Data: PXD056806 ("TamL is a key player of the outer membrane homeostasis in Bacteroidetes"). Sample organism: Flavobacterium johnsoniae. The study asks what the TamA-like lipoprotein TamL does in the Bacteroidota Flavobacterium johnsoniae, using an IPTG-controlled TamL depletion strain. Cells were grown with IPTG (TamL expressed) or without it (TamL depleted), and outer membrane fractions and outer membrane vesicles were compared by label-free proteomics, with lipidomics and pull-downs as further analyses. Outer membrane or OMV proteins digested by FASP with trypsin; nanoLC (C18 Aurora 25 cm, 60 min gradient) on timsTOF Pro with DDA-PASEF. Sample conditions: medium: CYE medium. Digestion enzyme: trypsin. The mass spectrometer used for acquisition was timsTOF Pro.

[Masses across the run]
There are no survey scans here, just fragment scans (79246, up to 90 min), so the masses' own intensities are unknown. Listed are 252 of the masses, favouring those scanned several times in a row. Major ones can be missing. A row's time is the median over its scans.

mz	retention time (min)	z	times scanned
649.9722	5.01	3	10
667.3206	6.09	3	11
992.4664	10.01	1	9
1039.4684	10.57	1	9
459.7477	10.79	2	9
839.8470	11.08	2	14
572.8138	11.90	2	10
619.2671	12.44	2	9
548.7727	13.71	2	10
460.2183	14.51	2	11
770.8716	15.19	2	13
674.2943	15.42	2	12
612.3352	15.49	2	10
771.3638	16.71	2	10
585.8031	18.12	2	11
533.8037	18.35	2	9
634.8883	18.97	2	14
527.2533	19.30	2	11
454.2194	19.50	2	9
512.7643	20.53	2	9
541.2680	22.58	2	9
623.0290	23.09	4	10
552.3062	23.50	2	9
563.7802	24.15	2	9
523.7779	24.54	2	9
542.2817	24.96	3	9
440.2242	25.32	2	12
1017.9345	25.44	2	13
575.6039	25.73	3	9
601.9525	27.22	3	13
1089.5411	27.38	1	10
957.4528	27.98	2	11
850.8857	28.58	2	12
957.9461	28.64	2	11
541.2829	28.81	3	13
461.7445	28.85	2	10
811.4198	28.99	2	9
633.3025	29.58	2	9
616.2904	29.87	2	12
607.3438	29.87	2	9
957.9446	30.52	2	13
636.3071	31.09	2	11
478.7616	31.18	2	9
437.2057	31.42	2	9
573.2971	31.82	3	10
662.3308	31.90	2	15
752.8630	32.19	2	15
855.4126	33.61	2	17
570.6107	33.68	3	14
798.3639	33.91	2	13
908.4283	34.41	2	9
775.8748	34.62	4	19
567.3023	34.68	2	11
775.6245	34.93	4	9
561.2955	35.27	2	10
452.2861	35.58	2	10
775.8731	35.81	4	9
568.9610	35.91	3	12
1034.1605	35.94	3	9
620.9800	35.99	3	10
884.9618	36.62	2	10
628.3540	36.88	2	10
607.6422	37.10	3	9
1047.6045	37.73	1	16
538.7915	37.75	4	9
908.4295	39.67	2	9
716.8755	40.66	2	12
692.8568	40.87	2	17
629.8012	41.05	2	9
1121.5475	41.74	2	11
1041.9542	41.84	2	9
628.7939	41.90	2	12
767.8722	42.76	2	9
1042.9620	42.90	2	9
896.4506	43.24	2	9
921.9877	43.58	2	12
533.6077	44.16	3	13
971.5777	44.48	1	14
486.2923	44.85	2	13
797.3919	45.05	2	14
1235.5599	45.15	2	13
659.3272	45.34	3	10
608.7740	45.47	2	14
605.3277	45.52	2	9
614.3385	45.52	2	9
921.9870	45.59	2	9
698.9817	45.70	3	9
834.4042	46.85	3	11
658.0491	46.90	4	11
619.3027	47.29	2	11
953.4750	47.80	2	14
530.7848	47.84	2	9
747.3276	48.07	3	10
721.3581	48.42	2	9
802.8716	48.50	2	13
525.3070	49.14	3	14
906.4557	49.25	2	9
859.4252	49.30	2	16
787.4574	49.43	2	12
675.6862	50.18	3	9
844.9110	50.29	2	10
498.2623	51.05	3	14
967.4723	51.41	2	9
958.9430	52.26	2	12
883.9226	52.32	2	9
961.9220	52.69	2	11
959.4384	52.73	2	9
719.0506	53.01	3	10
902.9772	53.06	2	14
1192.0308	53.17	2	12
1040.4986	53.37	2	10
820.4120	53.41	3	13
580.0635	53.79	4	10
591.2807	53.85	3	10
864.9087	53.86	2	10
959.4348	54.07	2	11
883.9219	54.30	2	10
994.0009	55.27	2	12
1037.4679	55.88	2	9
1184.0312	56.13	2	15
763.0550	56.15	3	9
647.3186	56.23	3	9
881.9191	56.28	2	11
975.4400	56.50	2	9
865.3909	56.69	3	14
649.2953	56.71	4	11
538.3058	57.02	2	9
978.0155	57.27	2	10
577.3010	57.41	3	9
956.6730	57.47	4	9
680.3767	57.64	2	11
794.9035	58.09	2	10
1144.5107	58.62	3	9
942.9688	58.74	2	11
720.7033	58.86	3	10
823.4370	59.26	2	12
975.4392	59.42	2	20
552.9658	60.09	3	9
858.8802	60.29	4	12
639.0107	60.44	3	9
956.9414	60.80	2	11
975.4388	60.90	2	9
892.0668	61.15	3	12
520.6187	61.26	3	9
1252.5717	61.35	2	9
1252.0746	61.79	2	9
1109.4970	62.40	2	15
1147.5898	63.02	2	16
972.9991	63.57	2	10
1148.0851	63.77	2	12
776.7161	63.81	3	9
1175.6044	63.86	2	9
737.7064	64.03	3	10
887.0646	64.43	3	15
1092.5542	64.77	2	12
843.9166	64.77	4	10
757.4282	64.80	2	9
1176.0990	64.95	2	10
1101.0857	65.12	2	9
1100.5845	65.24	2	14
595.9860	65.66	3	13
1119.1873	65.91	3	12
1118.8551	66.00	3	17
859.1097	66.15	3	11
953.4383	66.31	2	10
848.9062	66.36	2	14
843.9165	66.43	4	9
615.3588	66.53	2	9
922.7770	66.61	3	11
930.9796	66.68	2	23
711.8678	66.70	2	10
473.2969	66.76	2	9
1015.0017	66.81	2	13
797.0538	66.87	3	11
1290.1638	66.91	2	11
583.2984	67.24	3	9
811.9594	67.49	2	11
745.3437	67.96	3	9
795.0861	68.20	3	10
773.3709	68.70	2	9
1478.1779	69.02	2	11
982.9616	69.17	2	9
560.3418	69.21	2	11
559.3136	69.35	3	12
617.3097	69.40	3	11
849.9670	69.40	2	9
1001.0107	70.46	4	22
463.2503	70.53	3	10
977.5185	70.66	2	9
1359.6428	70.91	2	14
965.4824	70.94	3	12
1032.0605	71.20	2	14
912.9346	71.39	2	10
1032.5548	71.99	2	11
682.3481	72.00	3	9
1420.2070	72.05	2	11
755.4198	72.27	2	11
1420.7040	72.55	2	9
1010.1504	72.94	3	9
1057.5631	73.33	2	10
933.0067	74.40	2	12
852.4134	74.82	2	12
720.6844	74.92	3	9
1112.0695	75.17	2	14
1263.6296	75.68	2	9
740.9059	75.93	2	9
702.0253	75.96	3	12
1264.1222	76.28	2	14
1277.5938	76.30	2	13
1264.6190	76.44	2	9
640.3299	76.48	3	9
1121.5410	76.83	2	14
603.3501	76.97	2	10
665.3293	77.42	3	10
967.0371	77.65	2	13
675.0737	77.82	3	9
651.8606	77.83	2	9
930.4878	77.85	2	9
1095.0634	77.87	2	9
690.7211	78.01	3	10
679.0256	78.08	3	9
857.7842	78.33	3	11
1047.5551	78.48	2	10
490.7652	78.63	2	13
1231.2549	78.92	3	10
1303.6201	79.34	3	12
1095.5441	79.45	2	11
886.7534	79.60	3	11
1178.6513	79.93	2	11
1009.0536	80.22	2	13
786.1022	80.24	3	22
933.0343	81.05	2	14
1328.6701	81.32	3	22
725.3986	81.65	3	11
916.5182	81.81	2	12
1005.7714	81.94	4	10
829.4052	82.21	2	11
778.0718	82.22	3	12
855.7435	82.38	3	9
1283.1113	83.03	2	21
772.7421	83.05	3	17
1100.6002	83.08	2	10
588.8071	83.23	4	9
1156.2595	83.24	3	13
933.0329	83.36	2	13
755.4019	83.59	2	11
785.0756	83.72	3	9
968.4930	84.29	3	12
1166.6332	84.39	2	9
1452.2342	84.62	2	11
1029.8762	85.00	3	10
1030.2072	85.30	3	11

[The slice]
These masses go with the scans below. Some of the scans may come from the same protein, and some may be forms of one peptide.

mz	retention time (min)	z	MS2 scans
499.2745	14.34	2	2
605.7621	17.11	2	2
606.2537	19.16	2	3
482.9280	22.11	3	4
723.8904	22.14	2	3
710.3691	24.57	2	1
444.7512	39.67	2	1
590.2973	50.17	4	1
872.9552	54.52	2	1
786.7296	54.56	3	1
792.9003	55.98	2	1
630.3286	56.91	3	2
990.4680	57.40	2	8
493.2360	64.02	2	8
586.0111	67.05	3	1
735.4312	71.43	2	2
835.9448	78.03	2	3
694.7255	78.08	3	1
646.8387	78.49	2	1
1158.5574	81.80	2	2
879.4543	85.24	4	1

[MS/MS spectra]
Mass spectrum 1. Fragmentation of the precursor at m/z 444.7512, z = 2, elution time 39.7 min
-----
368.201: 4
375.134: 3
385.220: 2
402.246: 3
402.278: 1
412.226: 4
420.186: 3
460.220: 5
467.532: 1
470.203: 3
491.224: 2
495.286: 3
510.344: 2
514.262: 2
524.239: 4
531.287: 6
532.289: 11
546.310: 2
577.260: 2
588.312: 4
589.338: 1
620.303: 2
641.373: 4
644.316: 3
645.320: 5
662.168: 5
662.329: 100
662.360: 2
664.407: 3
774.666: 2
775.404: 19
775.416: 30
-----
Identified fragments:
* 402.25 = y3
* 531.29 = y4
* 662.33 = y5
* 775.42 = y6
* 385.22 = y3-NH3
* 514.26 = y4-NH3
* 644.32 = y5-H2O
* 375.13 = int MEN
Hits:
- ILMENIR, very high
Source protein: histidine kinase (Fjoh_2316, A5FHH5)

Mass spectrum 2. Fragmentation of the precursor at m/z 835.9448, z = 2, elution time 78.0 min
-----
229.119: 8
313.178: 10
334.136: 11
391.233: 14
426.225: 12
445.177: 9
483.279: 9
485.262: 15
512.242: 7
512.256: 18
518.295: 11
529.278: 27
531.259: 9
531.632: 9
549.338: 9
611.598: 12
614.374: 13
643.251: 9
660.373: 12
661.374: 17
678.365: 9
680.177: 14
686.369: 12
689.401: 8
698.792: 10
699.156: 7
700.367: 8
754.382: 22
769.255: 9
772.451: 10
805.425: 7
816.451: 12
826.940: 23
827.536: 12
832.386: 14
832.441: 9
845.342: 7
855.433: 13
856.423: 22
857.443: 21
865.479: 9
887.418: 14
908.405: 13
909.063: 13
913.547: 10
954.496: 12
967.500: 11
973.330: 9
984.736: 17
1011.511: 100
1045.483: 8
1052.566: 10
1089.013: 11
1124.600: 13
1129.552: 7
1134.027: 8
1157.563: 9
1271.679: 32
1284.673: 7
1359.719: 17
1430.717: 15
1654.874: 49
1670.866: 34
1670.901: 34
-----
Identified fragments:
* 754.38 = y6
* 855.43 = y7
* 954.50 = y8
* 1011.51 = y9
* 1124.60 = y10
* 1271.68 = y11
* 660.37 = b6
* 816.45 = b8
* 529.28 = b5-H2O
* 700.37 = b7-NH3
* 826.94 = parent-H2O++
Hits:
- QIASFIGVTPEFFSK, high
Source protein: cAMP-binding domain of CRP or a regulatory subunit of cAMP-dependent protein kinases (SAMN05444388_101169, A0A1M5FYL6)

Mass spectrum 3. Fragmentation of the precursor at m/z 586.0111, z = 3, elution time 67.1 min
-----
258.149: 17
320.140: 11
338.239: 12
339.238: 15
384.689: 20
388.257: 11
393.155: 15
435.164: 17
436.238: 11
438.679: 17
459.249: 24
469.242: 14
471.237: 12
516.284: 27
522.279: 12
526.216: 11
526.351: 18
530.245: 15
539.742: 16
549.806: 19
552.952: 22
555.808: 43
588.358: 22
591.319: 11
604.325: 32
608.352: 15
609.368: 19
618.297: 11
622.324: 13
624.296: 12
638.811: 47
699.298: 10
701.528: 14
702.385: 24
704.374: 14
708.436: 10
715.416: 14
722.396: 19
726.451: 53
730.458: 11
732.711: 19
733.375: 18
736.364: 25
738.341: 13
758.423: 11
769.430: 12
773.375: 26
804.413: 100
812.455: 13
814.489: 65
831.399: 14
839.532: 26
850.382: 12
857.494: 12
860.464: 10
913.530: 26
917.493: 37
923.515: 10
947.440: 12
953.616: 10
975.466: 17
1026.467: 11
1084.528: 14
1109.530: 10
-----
Identified fragments:
* 388.26 = y4
* 604.33 = y6
* 733.38 = y7
* 804.41 = y8
* 917.49 = y9
* 459.25 = y9++
* 726.45 = b7
* 839.53 = b8
* 338.24 = b3-NH3
* 708.44 = b7-H2O
Hits:
- KLLISNGLIAESEAIGK, high
Source protein: histidine kinase (Fjoh_2316, A5FHH5)

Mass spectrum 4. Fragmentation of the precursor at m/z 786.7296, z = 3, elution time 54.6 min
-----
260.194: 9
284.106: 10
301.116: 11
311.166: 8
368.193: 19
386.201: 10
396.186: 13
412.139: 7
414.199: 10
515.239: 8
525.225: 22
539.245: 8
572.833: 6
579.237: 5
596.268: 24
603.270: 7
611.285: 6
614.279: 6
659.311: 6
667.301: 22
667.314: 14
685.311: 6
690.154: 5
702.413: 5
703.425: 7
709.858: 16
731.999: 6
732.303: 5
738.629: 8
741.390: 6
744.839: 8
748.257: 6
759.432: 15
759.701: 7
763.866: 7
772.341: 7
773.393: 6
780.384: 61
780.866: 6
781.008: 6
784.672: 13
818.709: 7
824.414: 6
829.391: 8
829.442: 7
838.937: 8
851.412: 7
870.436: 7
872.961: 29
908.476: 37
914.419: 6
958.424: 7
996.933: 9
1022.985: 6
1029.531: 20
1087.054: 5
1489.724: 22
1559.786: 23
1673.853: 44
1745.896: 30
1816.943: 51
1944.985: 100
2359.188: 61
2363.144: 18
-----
Identified fragments:
* 260.19 = y2
* 702.41 = y7
* 759.43 = y8
* 709.86 = y13++
* 1489.72 = y14
* 1673.85 = y16
* 872.96 = y17++
* 908.48 = y18++
* 1944.99 = y19
* 1029.53 = y20++
* 301.12 = b3
* 414.20 = b4
* 614.28 = b6
* 685.31 = b7
* 396.19 = b4-H2O
* 525.23 = b5-H2O
* 596.27 = b6-H2O
* 667.30 = b7-H2O
* 780.38 = b8-H2O
* 851.41 = b9-H2O
* 386.20 = a4
Hits:
- EGNIEAAIAAC(+57.02)DKQQGSVANAIK, high
Source protein: Outer membrane transport energization protein ExbB (SAMN05444388_11113, A0A1M5T6X2)

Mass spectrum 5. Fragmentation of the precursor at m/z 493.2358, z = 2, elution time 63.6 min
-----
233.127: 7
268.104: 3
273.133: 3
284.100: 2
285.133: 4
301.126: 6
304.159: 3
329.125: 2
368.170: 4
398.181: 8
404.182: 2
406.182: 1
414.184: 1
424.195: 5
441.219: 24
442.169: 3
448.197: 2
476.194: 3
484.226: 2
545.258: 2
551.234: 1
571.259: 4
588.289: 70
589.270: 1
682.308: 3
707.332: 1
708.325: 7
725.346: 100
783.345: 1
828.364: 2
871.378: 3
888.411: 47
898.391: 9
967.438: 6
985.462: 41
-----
Identified fragments: none
Hits: no confident match

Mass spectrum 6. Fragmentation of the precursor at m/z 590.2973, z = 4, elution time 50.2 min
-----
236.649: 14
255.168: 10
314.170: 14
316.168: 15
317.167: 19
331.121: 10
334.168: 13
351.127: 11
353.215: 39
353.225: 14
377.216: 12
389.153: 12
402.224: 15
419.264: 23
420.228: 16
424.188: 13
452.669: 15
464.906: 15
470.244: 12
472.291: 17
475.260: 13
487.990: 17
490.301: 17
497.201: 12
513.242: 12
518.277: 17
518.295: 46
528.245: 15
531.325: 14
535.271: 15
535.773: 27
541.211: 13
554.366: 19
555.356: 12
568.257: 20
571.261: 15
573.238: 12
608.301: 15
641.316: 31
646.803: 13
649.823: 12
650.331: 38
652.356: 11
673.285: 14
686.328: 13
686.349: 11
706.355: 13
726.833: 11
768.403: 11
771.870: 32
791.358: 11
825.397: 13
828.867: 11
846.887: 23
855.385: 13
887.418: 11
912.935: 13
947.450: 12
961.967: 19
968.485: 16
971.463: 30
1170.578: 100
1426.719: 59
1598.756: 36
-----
Identified fragments:
* 968.49 = y8
* 535.27 = y9++
* 1170.58 = y10
* 649.82 = y11++
* 1598.76 = y14
* 518.30 = b5
* 641.32 = y11-NH3++
* 791.36 = y14-NH3++
* 855.39 = y15-H2O++
* 961.97 = y17-NH3++
* 490.30 = a5
* 331.12 = int TND
Hits:
- IAFSVIEGDQQTTNDADRIHK, high
Source protein: Hydrogenase accessory protein HypB (Fjoh_3904, A5FD02)

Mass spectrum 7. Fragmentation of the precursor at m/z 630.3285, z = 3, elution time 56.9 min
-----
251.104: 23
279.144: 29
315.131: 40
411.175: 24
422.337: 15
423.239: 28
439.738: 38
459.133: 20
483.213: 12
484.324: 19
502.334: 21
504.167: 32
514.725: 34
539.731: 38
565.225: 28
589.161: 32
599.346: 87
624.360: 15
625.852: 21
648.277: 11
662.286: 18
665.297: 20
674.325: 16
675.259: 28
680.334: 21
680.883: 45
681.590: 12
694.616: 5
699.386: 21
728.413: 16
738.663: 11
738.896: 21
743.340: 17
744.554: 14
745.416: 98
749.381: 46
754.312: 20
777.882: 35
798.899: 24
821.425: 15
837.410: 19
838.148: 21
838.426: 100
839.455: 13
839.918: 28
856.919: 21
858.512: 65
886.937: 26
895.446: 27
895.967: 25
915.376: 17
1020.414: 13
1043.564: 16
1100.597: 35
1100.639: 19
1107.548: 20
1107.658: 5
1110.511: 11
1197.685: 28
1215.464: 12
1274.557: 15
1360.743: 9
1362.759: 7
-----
Identified fragments:
* 502.33 = y4
* 745.42 = y6
* 858.51 = y7
* 1100.64 = y9
* 1197.69 = y10
* 599.35 = y10++
* 1360.74 = y11
* 680.88 = y11++
* 838.43 = y14++
* 895.45 = y15++
* 484.32 = y4-H2O
* 886.94 = y15-NH3++
* 675.26 = b6-NH3
* 315.13 = int NAE
Hits:
- VNAEDYPEILDQNIKK, very high
Source protein: histidine kinase (Fjoh_2316, A5FHH5)

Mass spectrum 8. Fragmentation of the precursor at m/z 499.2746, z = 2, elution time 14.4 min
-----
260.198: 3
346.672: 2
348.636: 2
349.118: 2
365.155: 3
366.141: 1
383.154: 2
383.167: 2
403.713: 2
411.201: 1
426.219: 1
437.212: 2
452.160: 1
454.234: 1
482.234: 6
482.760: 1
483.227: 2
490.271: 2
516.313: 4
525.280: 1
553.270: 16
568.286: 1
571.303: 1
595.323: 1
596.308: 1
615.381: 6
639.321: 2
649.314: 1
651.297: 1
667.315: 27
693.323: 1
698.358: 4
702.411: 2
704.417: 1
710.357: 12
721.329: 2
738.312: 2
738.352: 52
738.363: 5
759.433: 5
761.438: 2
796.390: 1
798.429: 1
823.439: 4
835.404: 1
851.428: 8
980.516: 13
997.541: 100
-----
Identified fragments: none
Hits: no confident match

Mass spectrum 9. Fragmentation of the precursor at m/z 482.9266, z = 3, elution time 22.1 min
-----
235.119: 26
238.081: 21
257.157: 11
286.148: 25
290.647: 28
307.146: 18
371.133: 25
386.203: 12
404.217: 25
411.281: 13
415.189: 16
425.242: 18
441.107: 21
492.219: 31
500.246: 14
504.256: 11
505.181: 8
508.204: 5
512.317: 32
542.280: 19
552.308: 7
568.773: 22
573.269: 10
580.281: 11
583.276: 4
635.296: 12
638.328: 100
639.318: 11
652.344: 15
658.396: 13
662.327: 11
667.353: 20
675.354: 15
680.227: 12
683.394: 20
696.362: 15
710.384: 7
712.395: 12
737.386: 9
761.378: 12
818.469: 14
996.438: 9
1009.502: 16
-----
Identified fragments:
* 404.22 = y3
* 638.33 = y5
* 737.39 = y6
* 1009.50 = y9
* 667.35 = y12++
* 710.38 = b7
* 386.20 = y3-H2O
* 492.22 = int PHEQ
Hits:
- IPLNGQSVPHEQK, high
Source protein: Small ribosomal subunit protein uS5 (rpsE, A0A1J7BX65)

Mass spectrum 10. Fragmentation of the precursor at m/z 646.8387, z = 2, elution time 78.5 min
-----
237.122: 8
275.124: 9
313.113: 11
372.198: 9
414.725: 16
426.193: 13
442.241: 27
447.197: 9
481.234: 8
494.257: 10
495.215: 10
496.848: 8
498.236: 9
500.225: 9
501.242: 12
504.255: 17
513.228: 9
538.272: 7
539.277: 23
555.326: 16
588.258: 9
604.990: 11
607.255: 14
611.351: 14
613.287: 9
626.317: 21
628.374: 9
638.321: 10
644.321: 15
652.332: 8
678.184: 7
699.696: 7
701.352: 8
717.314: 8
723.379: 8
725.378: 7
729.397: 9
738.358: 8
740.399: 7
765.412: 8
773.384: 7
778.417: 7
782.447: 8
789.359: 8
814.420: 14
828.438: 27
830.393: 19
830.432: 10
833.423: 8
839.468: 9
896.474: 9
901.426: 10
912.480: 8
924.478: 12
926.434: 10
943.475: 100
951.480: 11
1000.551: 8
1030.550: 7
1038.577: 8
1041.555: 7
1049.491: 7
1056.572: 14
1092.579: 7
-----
Identified fragments:
* 237.12 = y2
* 644.32 = b6
* 828.44 = b8
* 943.48 = b9
* 1056.57 = b10
* 1049.49 = y10-NH3
* 539.28 = b5-H2O
* 626.32 = b6-H2O
* 926.43 = b9-NH3
* 638.32 = parent-NH3++
Hits:
- ILESNSLADIAF, high
Source protein: Transcriptional regulator (BKM63_08480, A0A1J7BW51)

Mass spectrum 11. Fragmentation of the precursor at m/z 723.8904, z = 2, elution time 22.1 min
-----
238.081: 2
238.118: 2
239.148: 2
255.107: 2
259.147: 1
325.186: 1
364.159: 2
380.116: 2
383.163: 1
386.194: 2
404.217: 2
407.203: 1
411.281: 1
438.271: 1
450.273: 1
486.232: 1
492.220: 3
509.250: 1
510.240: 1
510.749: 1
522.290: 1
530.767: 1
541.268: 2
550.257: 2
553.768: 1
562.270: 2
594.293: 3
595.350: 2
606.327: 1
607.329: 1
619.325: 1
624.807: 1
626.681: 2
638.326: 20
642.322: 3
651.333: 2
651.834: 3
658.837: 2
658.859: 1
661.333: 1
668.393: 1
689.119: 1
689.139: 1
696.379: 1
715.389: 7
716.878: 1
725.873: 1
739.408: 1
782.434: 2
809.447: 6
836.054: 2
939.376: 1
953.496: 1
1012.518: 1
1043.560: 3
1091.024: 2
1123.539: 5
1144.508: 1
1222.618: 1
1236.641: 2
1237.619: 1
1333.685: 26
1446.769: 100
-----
Identified fragments:
* 404.22 = y3
* 541.27 = y4
* 638.33 = y5
* 1123.54 = y10
* 562.27 = y10++
* 1236.64 = y11
* 1333.69 = y12
* 438.27 = b4
* 809.45 = b8
* 1043.56 = b10
* 522.29 = b10++
* 553.77 = y10-NH3++
* 658.84 = y12-NH3++
* 606.33 = b6-NH3
* 642.32 = b12-NH3++
* 715.39 = parent-NH3++
* 1446.77 = parent
* 325.19 = int PLN
* 364.16 = int PHE
* 492.22 = int PHEQ
Hits:
- IPLNGQSVPHEQK, very high
Source protein: Small ribosomal subunit protein uS5 (rpsE, A0A1J7BX65)

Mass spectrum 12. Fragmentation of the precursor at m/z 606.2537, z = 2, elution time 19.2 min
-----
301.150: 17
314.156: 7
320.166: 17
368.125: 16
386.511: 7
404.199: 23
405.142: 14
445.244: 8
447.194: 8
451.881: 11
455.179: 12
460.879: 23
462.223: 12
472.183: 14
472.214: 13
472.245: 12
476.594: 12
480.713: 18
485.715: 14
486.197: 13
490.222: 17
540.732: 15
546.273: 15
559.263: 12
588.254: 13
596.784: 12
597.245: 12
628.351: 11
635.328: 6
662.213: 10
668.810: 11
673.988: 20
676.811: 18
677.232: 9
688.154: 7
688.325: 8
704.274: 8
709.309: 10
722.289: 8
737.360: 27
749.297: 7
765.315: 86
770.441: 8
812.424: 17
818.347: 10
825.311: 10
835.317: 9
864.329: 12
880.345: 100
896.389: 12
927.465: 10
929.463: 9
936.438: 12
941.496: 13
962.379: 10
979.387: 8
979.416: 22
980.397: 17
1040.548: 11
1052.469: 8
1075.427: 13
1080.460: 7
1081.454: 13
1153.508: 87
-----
Identified fragments:
* 490.22 = y5
* 765.32 = y8
* 880.35 = y9
* 979.42 = y10
* 1080.46 = y11
* 540.73 = y11++
* 447.19 = b4
* 722.29 = b7
* 301.15 = y3-H2O
* 962.38 = y10-NH3
* 314.16 = b3-H2O
* 486.20 = b5-H2O
* 704.27 = b7-H2O
* 597.25 = parent-H2O++
Hits:
- MTVDGMSGNN(+0.98)GK, low
- MTVDGMSGN(+0.98)NGK, very low
The doubt is over which residue is modified.
Source protein: Hypothetical lipoprotein (Fjoh_4720, A5FAP7), if the peptide is right

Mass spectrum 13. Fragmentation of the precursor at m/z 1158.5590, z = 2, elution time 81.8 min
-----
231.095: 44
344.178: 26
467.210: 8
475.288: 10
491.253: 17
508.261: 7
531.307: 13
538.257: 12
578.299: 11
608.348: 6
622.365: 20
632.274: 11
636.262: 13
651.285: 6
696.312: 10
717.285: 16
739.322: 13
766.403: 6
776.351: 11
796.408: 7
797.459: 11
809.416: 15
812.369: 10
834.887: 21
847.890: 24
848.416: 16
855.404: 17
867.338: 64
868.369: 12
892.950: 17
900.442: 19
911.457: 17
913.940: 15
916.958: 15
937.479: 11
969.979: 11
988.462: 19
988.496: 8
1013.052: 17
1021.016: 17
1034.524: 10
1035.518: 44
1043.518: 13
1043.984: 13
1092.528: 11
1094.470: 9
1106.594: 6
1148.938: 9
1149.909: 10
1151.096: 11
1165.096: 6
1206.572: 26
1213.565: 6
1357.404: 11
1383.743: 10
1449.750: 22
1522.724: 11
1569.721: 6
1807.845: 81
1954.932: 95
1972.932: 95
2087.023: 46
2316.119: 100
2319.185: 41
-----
Identified fragments:
* 231.10 = y2
* 344.18 = y3
* 491.25 = y4
* 1449.75 = y13
* 651.29 = b6
* 867.34 = b8
* 1972.93 = b18
* 1043.52 = b19++
* 847.89 = b16-H2O++
* 1807.85 = b17-H2O
* 1954.93 = b18-H2O
* 1034.52 = b19-H2O++
* 475.29 = int TIFL
Hits:
- GYIMADSEPEKGSVFTIFLPD, high
Source protein: histidine kinase (Fjoh_2316, A5FHH5)

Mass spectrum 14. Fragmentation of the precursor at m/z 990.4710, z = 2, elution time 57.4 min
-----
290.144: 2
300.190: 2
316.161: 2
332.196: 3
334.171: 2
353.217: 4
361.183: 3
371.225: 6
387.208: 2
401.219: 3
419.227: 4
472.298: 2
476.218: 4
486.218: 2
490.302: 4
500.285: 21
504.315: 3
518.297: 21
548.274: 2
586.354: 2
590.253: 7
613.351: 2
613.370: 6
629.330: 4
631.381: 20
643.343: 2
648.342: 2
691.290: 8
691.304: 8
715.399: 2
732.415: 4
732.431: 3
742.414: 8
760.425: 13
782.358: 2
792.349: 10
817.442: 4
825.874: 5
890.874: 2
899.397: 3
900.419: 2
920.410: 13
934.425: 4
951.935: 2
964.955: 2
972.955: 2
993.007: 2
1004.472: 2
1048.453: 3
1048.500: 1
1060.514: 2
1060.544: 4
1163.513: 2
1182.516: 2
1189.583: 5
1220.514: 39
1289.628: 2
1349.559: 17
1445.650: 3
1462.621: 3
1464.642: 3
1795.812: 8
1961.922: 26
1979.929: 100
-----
Against scan 6, this peptide measures about 378.23 Da lighter. Recurring here: scan 6's b5. Moved by the same mass: scan 6's y8 to 590.25 (y5 here), y10 to 792.35 (y7 here), y14 to 1220.51 (y11 here).
Identified fragments:
* 290.14 = y2
* 361.18 = y3
* 476.22 = y4
* 590.25 = y5
* 691.30 = y6
* 792.35 = y7
* 920.41 = y8
* 1048.45 = y9
* 1163.51 = y10
* 1220.51 = y11
* 1349.56 = y12
* 1462.62 = y13
* 1795.81 = y16
* 332.20 = b3
* 419.23 = b4
* 518.30 = b5
* 631.38 = b6
* 760.43 = b7
* 817.44 = b8
* 1060.54 = b10
* 1289.63 = b12
* 401.22 = b4-H2O
* 500.29 = b5-H2O
* 613.37 = b6-H2O
* 742.41 = b7-H2O
* 490.30 = a5
* 732.43 = a7
* 1979.93 = parent
* 300.19 = int SVI
Hits:
- IAFSVIEGDQQTTNDADR, very high
Source protein: Hydrogenase accessory protein HypB (Fjoh_3904, A5FD02)

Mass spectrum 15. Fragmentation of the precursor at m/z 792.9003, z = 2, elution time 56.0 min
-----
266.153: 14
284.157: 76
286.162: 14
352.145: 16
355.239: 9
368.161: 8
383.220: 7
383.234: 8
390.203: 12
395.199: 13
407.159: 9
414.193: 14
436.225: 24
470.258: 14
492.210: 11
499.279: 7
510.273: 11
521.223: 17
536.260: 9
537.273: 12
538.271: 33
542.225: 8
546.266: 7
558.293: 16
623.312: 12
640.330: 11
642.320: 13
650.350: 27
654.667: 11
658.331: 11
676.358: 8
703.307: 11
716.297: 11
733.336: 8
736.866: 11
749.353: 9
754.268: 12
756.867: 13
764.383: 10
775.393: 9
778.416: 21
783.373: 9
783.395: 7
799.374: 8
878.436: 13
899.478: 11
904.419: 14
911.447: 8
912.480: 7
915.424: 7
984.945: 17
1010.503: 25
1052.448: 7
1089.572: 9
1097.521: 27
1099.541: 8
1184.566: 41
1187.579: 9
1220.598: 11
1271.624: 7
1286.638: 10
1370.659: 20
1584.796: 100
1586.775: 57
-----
Identified fragments:
* 436.23 = y4
* 537.27 = y5
* 650.35 = y6
* 778.42 = y7
* 1010.50 = y9
* 1097.52 = y10
* 1184.57 = y11
* 642.32 = y12++
* 1370.66 = y13
* 676.36 = b7
* 284.16 = b3-H2O
* 383.23 = b4-H2O
* 470.26 = b5-H2O
* 658.33 = b7-H2O
* 1584.80 = parent
* 407.16 = int SSTM
Hits:
- ITSVSSTMQITSAMK, very high
Source protein: ATP synthase gamma chain (atpG, A5FL19)

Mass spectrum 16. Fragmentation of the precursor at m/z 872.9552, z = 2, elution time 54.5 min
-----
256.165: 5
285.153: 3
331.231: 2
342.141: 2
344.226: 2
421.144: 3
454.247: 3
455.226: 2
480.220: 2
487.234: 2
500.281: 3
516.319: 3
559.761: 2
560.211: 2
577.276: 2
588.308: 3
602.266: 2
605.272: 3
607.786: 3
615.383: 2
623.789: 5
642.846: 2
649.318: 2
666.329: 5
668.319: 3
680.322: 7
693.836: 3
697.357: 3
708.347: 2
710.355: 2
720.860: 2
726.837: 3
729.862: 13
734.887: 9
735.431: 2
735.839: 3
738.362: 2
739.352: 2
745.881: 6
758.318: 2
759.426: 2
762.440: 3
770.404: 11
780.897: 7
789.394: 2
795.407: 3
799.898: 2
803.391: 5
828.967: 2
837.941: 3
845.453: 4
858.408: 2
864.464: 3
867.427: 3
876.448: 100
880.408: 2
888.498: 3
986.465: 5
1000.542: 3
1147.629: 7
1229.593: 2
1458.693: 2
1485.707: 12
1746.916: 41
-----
Identified fragments:
* 331.23 = y3
* 516.32 = y5
* 615.38 = y6
* 759.43 = y8
* 780.90 = y15++
* 256.17 = b3
* 487.23 = b5
* 602.27 = b6
* 858.41 = b8
* 986.47 = b9
* 1229.59 = b12
* 1485.71 = b15
* 799.90 = b16++
Hits:
- AIAAC(+57.02)DKQQGSVANAIK, high
Source protein: Outer membrane transport energization protein ExbB (SAMN05444388_11113, A0A1M5T6X2)

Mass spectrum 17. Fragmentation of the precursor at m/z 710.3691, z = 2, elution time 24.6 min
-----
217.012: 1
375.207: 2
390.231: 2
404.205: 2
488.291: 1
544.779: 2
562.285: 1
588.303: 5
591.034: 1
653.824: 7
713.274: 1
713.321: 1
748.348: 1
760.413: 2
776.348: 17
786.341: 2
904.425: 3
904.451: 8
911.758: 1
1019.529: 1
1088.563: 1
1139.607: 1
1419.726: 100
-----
Identified fragments:
* 776.35 = y7
* 904.45 = y8
* 1088.56 = y10
* 544.78 = y10++
* 588.30 = y11++
* 653.82 = y12++
* 1419.73 = parent
Hits:
- LMSAIKDAETGQR, high
Source protein: histidine kinase (Fjoh_2316, A5FHH5)

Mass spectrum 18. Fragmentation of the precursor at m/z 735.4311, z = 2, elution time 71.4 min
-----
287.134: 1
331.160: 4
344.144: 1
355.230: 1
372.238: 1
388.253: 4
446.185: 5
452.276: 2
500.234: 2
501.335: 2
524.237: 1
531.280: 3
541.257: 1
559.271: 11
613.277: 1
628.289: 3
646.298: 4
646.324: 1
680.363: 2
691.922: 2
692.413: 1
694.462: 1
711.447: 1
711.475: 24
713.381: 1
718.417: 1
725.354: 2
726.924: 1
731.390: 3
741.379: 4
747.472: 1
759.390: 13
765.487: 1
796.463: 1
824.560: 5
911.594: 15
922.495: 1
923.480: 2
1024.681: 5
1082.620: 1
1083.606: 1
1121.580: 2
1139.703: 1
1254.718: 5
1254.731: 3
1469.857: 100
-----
Identified fragments:
* 388.25 = y3
* 501.34 = y4
* 711.48 = y6
* 824.56 = y7
* 911.59 = y8
* 1024.68 = y9
* 1139.70 = y10
* 1254.73 = y11
* 691.92 = y12++
* 331.16 = b3
* 446.19 = b4
* 559.27 = b5
* 646.30 = b6
* 759.39 = b7
* 1082.62 = b10
* 694.46 = y6-NH3
* 541.26 = b5-H2O
* 628.29 = b6-H2O
* 741.38 = b7-H2O
* 531.28 = a5
* 731.39 = a7
* 726.92 = parent-NH3++
* 1469.86 = parent
* 344.14 = int DDI
Hits:
- SKDDISIPIIQLK, very high
Source protein: Hypothetical lipoprotein (Fjoh_4720, A5FAP7)

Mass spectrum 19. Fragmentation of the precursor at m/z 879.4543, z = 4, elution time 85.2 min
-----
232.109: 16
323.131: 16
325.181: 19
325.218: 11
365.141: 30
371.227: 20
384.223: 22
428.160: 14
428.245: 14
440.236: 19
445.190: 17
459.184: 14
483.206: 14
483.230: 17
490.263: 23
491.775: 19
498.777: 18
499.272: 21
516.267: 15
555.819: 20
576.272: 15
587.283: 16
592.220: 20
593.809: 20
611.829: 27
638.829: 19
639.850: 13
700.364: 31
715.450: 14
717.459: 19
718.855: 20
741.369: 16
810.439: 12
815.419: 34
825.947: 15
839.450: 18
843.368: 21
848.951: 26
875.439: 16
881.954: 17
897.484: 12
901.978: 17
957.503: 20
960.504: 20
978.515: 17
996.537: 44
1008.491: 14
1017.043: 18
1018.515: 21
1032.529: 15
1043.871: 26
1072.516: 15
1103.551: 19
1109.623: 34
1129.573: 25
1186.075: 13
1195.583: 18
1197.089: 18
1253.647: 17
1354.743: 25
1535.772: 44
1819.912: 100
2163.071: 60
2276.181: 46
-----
Identified fragments:
* 715.45 = y6
* 638.83 = y11++
* 718.86 = y12++
* 1535.77 = y13
* 881.95 = y15++
* 1819.91 = y16
* 371.23 = b3
* 810.44 = b7
* 897.48 = b8
* 996.54 = b9
* 498.78 = b9++
* 1109.62 = b10
* 960.50 = y8-NH3
* 1008.49 = y18-NH3++
* 1129.57 = y20-NH3++
* 440.24 = b8-H2O++
* 978.52 = b9-H2O
* 490.26 = b9-NH3++
* 611.83 = b11-H2O++
* 839.45 = b15-H2O++
* 384.22 = int VGNL
Hits:
- ELKPVQDSVLMIENVGNLVC(+57.02)PAMFDLGELKR, high
Source protein: Hydrogenase accessory protein HypB (Fjoh_3904, A5FD02)

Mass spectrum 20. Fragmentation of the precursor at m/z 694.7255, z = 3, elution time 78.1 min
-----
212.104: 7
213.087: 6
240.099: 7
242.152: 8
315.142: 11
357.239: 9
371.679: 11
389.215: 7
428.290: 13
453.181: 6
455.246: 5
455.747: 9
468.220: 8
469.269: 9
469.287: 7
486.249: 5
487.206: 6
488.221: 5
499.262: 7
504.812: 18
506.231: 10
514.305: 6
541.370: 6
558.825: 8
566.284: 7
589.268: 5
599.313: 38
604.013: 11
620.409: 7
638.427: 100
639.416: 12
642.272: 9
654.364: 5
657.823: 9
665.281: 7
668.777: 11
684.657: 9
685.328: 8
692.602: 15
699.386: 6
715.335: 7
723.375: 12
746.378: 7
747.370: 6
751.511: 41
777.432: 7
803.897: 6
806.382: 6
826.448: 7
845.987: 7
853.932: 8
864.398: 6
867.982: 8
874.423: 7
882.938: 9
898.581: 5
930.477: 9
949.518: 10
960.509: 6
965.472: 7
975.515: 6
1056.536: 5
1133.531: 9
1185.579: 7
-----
Identified fragments:
* 428.29 = y4
* 541.37 = y5
* 638.43 = y6
* 751.51 = y7
* 898.58 = y8
* 599.31 = b6
* 826.45 = b8
* 1056.54 = b10
* 240.10 = b3-NH3
* 468.22 = b5-H2O
Hits:
- NAATQIVQTEQFLPLAPLK, low
- NAATQIVQTEQFLPLAPIK, low
The sequence fits with Ile and with Leu.
Source protein: ATP synthase gamma chain (atpG, A5FL19)

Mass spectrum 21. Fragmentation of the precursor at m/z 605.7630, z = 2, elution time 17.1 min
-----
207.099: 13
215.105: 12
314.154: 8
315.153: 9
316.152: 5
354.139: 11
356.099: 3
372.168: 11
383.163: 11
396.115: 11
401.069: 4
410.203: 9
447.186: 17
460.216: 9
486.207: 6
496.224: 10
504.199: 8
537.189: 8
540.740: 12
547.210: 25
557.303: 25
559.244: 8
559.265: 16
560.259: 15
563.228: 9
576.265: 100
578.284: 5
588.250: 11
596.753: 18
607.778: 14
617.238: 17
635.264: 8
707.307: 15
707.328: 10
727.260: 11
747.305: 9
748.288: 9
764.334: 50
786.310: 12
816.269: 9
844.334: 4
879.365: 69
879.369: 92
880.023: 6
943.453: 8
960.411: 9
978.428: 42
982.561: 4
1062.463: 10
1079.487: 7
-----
Identified fragments:
* 576.27 = y6
* 707.31 = y7
* 764.33 = y8
* 879.37 = y9
* 978.43 = y10
* 1079.49 = y11
* 447.19 = b4
* 635.26 = b6
* 559.24 = y6-NH3
* 747.31 = y8-NH3
* 960.41 = y10-H2O
* 1062.46 = y11-NH3
* 314.15 = b3-H2O
* 486.21 = b5-H2O
* 617.24 = b6-H2O
* 596.75 = parent-H2O++
* 316.15 = int TVD
Hits:
- MTVDGMSGNNGK, very high
Source protein: Hypothetical lipoprotein (Fjoh_4720, A5FAP7)

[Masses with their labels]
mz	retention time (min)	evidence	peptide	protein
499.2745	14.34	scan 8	unlabelled	-
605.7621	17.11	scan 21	MTVDGMSGNNGK	Hypothetical lipoprotein (A5FAP7)
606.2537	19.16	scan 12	MTVDGMSGNN(+0.98)GK (only a guess)	Hypothetical lipoprotein (A5FAP7), if the peptide is right
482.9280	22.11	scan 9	IPLNGQSVPHEQK	rpsE
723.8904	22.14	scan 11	IPLNGQSVPHEQK	rpsE
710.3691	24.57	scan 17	LMSAIKDAETGQR	histidine kinase (A5FHH5)
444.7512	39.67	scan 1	ILMENIR	histidine kinase (A5FHH5)
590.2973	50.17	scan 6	IAFSVIEGDQQTTNDADRIHK	Hydrogenase accessory protein HypB (A5FD02)
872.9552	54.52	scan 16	AIAAC(+57.02)DKQQGSVANAIK	Outer membrane transport energization protein ExbB (A0A1M5T6X2)
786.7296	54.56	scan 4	EGNIEAAIAAC(+57.02)DKQQGSVANAIK	Outer membrane transport energization protein ExbB (A0A1M5T6X2)
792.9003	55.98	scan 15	ITSVSSTMQITSAMK	atpG
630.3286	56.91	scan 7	VNAEDYPEILDQNIKK	histidine kinase (A5FHH5)
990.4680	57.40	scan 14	IAFSVIEGDQQTTNDADR	Hydrogenase accessory protein HypB (A5FD02)
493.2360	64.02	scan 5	unlabelled	-
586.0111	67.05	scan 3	KLLISNGLIAESEAIGK	histidine kinase (A5FHH5)
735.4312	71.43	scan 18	SKDDISIPIIQLK	Hypothetical lipoprotein (A5FAP7)
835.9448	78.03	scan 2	QIASFIGVTPEFFSK	cAMP-binding domain of CRP or a regulatory subunit of cAMP-dependent protein kinases (A0A1M5FYL6)
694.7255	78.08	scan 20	NAATQIVQTEQFLPLAPLK (I or L uncertain)	atpG
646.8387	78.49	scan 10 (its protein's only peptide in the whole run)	ILESNSLADIAF	Transcriptional regulator (A0A1J7BW51) (rests on one peptide)
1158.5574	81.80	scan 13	GYIMADSEPEKGSVFTIFLPD	histidine kinase (A5FHH5)
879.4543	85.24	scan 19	ELKPVQDSVLMIENVGNLVC(+57.02)PAMFDLGELKR	Hydrogenase accessory protein HypB (A5FD02)

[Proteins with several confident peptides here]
- Scans 1, 3, 7, 13 and 17: 5 peptides of histidine kinase (Fjoh_2316, A5FHH5). These scans cover residues 58-70, 152-158, 221-237, 506-521 and 574-594 of its 594 residues.
- Scans 4 and 16: 2 peptides of Outer membrane transport energization protein ExbB (SAMN05444388_11113, A0A1M5T6X2). These scans cover residues 111-133 of its 274 residues.
- Scans 6, 14 and 19: 3 peptides of Hydrogenase accessory protein HypB (Fjoh_3904, A5FD02). These scans cover residues 126-146 and 173-203 of its 284 residues.
- Scans 15 and 20: 2 peptides of ATP synthase gamma chain (atpG, A5FL19). These scans cover residues 11-25 and 175-193 of its 286 residues.
- Scans 18 and 21: 2 peptides of Hypothetical lipoprotein (Fjoh_4720, A5FAP7). These scans cover residues 61-73 and 82-93 of its 503 residues. Scan 12 may belong here too.